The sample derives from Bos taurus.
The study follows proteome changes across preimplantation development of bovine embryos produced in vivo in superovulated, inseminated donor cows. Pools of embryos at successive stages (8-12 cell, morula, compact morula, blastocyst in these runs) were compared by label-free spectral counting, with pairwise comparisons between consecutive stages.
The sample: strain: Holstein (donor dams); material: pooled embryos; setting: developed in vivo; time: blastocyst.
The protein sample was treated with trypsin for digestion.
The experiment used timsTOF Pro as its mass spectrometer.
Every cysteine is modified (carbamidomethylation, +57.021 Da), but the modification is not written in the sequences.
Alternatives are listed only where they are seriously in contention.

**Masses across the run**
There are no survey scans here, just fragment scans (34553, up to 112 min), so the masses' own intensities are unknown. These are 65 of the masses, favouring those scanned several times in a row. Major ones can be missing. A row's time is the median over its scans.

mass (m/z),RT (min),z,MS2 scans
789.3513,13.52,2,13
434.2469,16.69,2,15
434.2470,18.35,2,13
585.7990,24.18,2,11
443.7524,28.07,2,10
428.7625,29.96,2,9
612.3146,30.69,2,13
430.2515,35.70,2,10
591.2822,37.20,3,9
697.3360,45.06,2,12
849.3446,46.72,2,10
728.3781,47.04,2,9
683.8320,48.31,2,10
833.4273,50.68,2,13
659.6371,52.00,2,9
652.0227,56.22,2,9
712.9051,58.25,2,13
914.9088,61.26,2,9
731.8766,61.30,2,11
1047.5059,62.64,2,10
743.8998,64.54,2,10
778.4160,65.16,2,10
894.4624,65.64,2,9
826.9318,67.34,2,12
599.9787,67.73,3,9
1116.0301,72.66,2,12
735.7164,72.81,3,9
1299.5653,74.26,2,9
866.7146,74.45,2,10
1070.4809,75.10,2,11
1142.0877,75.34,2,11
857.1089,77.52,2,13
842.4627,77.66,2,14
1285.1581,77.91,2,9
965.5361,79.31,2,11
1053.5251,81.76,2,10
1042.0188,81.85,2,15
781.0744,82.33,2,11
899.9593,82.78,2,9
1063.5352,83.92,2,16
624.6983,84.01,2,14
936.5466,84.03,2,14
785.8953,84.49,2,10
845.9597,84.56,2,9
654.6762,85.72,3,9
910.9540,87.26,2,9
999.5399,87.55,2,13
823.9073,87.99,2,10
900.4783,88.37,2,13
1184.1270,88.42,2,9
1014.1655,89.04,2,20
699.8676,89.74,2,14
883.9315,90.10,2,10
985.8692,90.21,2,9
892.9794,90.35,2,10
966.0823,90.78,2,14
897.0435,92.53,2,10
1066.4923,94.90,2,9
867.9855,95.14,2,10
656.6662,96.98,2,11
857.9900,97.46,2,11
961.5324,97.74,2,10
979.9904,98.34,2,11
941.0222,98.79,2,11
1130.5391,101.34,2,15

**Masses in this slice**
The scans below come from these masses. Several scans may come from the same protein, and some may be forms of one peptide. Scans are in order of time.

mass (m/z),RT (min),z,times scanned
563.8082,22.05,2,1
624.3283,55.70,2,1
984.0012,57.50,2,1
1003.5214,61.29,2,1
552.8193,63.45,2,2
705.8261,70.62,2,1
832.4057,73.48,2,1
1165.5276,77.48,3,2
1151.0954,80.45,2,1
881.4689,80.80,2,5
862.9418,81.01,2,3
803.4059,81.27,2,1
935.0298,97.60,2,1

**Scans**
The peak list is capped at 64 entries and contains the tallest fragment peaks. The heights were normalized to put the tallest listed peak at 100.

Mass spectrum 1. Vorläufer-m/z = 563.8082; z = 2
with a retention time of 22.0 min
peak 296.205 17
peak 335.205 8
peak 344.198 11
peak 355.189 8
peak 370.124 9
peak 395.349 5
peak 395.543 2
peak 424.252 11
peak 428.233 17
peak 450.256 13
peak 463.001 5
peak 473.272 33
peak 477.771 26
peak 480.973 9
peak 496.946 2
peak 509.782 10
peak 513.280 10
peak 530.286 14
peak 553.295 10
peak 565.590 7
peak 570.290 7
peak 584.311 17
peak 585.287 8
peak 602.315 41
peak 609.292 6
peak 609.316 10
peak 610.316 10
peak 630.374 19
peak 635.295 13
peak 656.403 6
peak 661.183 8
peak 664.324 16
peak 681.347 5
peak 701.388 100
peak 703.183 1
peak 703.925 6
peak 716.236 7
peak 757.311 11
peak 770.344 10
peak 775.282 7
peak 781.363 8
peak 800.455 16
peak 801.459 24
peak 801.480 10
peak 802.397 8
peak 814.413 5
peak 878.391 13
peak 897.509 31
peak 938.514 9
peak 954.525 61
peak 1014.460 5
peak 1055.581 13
Fragment matches: y4 473.272; y5 602.315; y6 701.388; y7 800.455; y8 897.509; y9 954.525; y9^2+ 477.771; y10 1055.581; y5-H2O 584.311; y5-NH3 585.287; int PVVEQ 553.295
Suggested sequence: ATGPVVEQAVR
Confidence: secure, 99%

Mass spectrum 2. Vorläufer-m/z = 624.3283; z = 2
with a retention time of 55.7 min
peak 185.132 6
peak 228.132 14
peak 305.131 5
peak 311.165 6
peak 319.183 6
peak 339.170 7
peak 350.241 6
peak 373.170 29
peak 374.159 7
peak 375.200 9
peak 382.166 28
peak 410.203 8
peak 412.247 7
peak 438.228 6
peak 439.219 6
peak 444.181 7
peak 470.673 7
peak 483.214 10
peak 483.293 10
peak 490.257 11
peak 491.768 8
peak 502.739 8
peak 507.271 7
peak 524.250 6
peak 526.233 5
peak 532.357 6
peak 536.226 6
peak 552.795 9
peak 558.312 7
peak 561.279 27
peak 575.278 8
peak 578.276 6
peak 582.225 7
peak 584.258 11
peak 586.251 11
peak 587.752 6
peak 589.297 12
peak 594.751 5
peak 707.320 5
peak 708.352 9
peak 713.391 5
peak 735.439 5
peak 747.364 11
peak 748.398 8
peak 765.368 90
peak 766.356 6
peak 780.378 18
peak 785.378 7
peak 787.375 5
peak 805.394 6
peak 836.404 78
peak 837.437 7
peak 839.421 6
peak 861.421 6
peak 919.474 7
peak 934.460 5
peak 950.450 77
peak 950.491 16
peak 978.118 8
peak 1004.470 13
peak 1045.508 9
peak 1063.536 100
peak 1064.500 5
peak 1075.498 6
Fragment matches: y4 490.257; y5 561.279; y6 708.352; y7 765.368; y8 836.404; y9 950.450; y10 1063.536; b2 185.132; b4 412.247; b5 483.293; y3-H2O 373.170; y3-NH3 374.159; y7-H2O 747.364; y8-NH3^2+ 410.203; y10-H2O 1045.508; int LN 228.132; int GFAV 375.200
Suggested sequence: ALLNAGFAVEDK
Confidence: secure, 99%

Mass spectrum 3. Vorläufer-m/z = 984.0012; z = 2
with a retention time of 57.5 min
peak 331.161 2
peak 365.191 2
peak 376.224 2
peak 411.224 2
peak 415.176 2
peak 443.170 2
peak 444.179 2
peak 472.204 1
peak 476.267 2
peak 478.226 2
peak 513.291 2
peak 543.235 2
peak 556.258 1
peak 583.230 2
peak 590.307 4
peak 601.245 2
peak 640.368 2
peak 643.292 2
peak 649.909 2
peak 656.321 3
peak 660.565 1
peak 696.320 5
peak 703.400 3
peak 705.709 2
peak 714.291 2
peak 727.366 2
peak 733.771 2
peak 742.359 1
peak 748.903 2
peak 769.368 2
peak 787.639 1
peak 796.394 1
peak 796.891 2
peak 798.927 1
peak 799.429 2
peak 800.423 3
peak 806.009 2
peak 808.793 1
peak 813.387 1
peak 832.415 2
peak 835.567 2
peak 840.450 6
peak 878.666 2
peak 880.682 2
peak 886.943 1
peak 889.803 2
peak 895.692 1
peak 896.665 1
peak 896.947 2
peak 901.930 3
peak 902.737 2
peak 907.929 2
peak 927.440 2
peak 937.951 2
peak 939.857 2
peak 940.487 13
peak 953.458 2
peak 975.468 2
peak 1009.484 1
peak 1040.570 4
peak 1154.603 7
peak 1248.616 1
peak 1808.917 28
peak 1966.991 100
Fragment matches: y4 476.267; y5 590.307; y6 703.400; y7 840.450; y9 1040.570; y10 1154.603; y14^2+ 798.927; y16 1808.917; y17^2+ 940.487; b5 472.204; b6 601.245; b8 813.387; b9 927.440; b15^2+ 796.891; b6-H2O 583.230; b7-H2O 696.320; b10-NH3 1009.484; b17-H2O^2+ 901.930; p-NH3^2+ 975.468; p 1966.991; int HLN 365.191; int PDTE 443.170; int PDTEL 556.258; y14^2+ 13C 799.429
Suggested sequence: SAPDTELVNVTHLNTEVK
Confidence: secure, 99%

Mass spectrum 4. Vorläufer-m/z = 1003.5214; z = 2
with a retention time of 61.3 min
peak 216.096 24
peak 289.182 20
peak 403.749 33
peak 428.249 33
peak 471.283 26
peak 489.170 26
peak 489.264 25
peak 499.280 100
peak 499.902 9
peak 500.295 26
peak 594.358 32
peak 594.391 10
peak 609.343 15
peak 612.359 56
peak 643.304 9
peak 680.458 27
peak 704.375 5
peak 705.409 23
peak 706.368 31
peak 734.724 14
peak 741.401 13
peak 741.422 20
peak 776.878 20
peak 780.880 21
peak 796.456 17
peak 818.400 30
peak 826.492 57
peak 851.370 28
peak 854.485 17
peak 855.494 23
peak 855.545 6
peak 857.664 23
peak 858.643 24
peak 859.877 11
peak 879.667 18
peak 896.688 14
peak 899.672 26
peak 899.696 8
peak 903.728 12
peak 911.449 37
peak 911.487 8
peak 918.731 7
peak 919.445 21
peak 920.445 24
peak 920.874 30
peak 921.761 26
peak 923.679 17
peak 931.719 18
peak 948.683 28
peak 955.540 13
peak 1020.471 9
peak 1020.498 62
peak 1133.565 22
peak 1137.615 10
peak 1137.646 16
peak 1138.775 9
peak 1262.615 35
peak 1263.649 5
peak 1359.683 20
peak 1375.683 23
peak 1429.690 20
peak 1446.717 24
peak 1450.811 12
Fragment matches: -
Suggested sequence: no confident match

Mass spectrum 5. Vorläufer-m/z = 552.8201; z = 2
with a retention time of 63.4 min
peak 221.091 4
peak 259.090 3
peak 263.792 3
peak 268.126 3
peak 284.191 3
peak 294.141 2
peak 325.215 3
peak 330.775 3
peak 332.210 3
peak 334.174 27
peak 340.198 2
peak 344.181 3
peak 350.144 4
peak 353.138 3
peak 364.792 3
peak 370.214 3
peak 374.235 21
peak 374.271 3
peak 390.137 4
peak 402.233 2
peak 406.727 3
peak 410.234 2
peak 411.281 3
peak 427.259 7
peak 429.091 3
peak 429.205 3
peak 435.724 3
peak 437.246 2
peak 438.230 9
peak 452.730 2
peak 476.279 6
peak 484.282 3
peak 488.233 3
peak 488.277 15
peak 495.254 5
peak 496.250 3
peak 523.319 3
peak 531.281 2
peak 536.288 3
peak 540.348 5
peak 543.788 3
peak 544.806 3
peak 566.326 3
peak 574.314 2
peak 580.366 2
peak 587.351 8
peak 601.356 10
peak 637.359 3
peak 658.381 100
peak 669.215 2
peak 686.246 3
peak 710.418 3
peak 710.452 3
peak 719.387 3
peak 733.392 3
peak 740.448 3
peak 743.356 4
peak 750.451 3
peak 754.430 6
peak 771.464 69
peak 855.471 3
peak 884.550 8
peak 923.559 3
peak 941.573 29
Fragment matches: y4 374.235; y5 488.277; y6 601.356; y7 658.381; y8 771.464; y9 884.550; y10 941.573; b2 221.091; b3 334.174; y8-NH3 754.430; int GLI 284.191
Suggested sequence: YGLIGLNGIGK
Confidence: secure, 99%

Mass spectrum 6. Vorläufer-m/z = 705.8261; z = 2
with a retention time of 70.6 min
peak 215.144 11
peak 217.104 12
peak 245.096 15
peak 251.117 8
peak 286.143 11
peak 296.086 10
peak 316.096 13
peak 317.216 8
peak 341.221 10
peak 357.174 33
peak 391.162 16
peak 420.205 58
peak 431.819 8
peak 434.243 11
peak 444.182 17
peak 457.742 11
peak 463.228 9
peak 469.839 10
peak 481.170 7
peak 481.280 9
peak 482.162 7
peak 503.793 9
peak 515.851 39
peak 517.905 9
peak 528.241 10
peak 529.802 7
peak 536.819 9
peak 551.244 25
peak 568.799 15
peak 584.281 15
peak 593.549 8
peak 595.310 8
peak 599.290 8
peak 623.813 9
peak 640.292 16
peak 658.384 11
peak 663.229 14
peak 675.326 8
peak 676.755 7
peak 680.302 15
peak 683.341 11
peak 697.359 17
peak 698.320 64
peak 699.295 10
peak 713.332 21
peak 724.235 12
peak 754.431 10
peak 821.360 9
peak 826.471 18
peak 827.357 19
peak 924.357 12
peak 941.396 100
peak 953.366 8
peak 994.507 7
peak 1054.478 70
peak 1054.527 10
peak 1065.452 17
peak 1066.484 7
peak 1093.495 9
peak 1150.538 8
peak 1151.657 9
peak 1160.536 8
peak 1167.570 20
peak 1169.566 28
Fragment matches: y4 420.205; y5 551.244; y7 827.357; y8 941.396; y9 1054.478; y10 1167.570; y10^2+ 584.281; b3 357.174; y6-H2O 680.302; y10-NH3 1150.538; y11-NH3^2+ 640.292; int FMDS 481.170
Suggested sequence: NELLNEFMDSAK
Confidence: secure, 99%

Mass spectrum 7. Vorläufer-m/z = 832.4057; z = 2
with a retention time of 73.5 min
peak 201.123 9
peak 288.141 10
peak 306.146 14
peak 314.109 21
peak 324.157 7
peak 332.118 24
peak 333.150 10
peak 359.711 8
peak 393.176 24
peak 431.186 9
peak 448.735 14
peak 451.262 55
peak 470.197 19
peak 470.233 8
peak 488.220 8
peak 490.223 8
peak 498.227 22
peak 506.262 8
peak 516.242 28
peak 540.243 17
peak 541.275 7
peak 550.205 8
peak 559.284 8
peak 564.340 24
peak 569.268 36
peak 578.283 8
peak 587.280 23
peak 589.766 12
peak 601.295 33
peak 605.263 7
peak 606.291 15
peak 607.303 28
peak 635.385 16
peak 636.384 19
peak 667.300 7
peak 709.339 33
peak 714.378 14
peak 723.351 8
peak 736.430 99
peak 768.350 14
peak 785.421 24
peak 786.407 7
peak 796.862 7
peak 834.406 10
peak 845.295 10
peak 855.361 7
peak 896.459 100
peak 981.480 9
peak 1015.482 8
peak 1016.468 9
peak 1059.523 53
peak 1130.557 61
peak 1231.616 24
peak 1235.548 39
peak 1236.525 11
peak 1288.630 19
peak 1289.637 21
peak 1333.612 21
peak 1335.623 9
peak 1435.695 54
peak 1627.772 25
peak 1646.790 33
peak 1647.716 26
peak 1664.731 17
Fragment matches: y3 451.262; y4 564.340; y5 635.385; y6 736.430; y7 896.459; y7^2+ 448.735; y8 1059.523; y9 1130.557; y10 1231.616; y11 1288.630; y12 1435.695; b7 768.350; y10-H2O^2+ 607.303; y12-H2O^2+ 709.339; b5-H2O 516.242; b6-H2O 587.280; a2 201.123; int GTAY 393.176; y11 13C 1289.637
Suggested sequence: EVFGTAYCTALYLR
Confidence: secure, 99%

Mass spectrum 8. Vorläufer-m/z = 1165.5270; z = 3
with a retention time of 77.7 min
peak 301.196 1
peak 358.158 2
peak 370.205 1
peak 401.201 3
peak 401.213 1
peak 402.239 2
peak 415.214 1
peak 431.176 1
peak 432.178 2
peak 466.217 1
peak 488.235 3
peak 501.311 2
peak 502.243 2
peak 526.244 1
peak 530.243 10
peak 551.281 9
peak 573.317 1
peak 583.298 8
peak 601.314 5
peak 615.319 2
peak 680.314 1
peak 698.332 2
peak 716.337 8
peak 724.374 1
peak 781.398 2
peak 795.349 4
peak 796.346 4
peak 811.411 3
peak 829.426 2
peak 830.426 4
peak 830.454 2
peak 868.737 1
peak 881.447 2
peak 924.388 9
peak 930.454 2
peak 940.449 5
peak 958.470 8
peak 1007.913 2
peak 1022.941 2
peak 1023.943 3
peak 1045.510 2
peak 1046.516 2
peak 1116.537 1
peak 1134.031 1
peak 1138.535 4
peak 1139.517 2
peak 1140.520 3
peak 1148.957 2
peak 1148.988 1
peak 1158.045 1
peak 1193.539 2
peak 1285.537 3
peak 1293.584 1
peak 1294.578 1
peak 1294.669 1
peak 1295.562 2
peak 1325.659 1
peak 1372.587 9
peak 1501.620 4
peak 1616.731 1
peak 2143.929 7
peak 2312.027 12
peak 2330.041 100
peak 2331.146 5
Fragment matches: -
Suggested sequence: no reliable match
Some peaks fit a peptide that may have been co-isolated: SVVDSLDIESM[+15.9949]TIEDEYSGPK/2 at m/z 1165.53, with b4 401.201; b5 488.235; y5 551.281; y7 795.349; b8 829.426; y8 924.388; b9 958.470; b10 1045.510; b12 1293.584; y12 1372.587

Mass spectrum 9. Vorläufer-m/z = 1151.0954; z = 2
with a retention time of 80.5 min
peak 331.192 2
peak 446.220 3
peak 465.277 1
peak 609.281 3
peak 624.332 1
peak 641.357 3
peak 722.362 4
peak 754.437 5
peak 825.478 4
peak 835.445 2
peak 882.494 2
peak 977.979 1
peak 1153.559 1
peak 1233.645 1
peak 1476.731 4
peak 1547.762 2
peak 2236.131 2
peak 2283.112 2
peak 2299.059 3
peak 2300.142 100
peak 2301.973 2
Fragment matches: y3 331.192; y4 446.220; y5 609.281; y6 722.362; y7 835.445; y11 1233.645; y14 1476.731; y15 1547.762; b7 641.357; b8 754.437; b9 825.478; b10 882.494; b7-NH3 624.332
Suggested sequence: GNISGVLIAGGENGNIILYDPSK
Confidence: probable, 90%

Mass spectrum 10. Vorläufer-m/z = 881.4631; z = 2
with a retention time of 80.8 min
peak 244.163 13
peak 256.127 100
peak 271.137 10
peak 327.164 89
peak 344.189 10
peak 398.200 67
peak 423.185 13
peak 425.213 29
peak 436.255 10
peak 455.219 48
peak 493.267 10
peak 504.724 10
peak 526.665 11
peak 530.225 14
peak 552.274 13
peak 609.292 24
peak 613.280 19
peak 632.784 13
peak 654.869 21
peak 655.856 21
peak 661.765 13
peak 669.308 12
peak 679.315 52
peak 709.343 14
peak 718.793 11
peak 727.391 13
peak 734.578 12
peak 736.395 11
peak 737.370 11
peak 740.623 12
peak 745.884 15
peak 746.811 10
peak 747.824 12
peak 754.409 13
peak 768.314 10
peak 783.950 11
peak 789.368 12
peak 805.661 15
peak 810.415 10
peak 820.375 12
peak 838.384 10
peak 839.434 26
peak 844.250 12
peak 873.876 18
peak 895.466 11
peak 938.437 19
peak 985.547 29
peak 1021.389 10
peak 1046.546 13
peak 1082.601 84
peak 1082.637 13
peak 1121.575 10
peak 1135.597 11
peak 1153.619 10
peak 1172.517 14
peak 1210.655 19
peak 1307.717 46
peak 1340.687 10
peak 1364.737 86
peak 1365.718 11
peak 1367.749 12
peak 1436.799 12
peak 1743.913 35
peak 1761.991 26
Fragment matches: y2 244.163; y9 985.547; y10 1082.601; y11 1153.619; y12 1210.655; y13 1307.717; y14 1364.737; b3 256.127; b4 327.164; b5 398.200; b6 455.219; b7 552.274; b8 609.292; int AAAG 271.137; int PGAPL 436.255; int PLSADE 613.280
Suggested sequence: [+42.0106]-AAAAAGPGAPLSADELLPK
Confidence: secure, 99%

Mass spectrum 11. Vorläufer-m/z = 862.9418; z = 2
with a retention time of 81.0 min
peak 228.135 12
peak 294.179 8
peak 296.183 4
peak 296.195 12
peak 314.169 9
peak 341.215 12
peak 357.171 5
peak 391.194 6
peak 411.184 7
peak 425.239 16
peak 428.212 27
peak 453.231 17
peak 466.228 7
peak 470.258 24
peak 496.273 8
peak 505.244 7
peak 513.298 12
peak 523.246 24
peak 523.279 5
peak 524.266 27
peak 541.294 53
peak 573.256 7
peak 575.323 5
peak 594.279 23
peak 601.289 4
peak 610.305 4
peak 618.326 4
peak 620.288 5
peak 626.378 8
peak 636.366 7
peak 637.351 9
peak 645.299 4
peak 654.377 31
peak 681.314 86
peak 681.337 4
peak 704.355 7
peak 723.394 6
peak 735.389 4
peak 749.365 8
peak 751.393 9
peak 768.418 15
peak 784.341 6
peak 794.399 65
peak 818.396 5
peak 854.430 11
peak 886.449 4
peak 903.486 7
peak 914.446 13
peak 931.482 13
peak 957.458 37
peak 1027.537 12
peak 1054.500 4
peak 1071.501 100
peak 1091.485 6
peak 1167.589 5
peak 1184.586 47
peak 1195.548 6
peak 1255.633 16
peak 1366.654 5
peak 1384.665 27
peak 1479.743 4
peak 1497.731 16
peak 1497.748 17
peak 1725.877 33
Fragment matches: y2 294.179; y4 466.228; y5 523.246; y6 594.279; y7 681.314; y8 794.399; y9 957.458; y10 1071.501; y11 1184.586; y12 1255.633; y13 1384.665; y14 1497.748; b2 228.135; b3 341.215; b4 470.258; b5 541.294; b6 654.377; b7 768.418; b8 931.482; y3-H2O 391.194; y13-H2O 1366.654; y14-H2O 1479.743; b4-NH3 453.231; b5-H2O 523.279; b5-NH3 524.266; b6-H2O 636.366; b6-NH3 637.351; b7-NH3 751.393; b8-NH3 914.446; b9-NH3 1027.537; a5 513.298; a6 626.378; a8 903.486; p-NH3^2+ 854.430; int LEA 314.169; int NLE 357.171; int NLEA 428.212
Suggested sequence: LNLEAINYLSAGGDFK
Confidence: secure, 98%

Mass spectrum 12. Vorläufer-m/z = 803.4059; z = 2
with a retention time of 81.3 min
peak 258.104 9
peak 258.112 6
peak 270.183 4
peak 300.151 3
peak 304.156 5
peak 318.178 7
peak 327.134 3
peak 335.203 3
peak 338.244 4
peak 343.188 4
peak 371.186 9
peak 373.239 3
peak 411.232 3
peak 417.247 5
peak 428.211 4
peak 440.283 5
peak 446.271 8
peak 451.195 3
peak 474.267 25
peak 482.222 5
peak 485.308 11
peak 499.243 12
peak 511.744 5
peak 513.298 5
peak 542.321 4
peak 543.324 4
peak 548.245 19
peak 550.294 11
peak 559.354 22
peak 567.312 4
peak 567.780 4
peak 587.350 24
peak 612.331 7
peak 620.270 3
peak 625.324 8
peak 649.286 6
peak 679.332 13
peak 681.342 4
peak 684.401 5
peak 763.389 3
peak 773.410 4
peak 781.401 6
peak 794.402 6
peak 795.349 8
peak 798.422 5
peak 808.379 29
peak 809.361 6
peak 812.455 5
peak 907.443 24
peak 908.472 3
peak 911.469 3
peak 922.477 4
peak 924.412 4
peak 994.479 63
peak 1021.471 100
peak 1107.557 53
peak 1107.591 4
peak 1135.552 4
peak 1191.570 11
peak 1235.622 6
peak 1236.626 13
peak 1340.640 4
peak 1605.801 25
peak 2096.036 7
Fragment matches: y2 304.156; y4 550.294; y5 679.332; y6 808.379; y7 907.443; y8 994.479; y9 1107.557; y10 1235.622; b3 258.112; b4 371.186; b5 499.243; b6 612.331; b8 798.422; b5-NH3 482.222; b7-H2O 681.342; b8-NH3 781.401; p-H2O^2+ 794.402; p 1605.801; int DAL 300.151; int DALQ 428.211
Suggested sequence: ADALQLSVEEFVER
Confidence: secure, 99%

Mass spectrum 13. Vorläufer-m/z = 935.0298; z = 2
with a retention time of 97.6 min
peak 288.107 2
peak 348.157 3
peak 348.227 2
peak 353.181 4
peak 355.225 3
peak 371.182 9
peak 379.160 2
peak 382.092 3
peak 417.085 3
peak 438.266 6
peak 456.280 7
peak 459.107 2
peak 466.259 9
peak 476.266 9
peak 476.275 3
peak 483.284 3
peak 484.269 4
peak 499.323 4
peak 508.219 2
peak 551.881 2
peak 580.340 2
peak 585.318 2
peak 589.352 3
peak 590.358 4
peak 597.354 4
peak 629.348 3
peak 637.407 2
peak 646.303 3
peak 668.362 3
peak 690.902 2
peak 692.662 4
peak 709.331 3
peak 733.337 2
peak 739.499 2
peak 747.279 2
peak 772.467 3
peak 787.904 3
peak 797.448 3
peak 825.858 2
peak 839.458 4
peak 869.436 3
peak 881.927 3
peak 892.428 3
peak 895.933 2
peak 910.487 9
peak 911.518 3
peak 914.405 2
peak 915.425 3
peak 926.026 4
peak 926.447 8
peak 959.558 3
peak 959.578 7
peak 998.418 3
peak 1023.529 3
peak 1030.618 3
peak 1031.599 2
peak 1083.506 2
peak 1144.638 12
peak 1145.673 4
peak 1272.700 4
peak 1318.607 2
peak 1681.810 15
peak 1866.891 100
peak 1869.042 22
Fragment matches: y4 476.275; y5 589.352; y9 959.578; y10 1030.618; y11 1144.638; y12 1272.700; b4 371.182; b5 484.269; b6 597.354; b8 839.458; b9 910.487; b4-H2O 353.181; b5-H2O 466.259; a5 456.280; p-H2O^2+ 926.026; p 1869.042
Suggested sequence: EIGAILQNAGTVILELSK
Confidence: probable, 90%

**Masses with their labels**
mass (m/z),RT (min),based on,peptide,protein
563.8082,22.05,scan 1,ATGPVVEQAVR,DDX56
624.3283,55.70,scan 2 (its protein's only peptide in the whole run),ALLNAGFAVEDK,TDRD1 (rests on one peptide)
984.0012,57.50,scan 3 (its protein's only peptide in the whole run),SAPDTELVNVTHLNTEVK,CDK12 (rests on one peptide)
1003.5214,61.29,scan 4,unassigned,-
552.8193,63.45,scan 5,YGLIGLNGIGK,ABCF2
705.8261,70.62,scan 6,NELLNEFMDSAK,PTCD3
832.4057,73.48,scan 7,EVFGTAYCTALYLR,PGP
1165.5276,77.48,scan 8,unassigned,-
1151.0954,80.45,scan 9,GNISGVLIAGGENGNIILYDPSK,SEC31A
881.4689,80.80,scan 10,[+42.0106]-AAAAAGPGAPLSADELLPK,TOMM22
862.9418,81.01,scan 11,LNLEAINYLSAGGDFK,LGALS1
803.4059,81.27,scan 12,ADALQLSVEEFVER,JMJD6
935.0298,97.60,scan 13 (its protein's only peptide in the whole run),EIGAILQNAGTVILELSK,MED11 (rests on one peptide)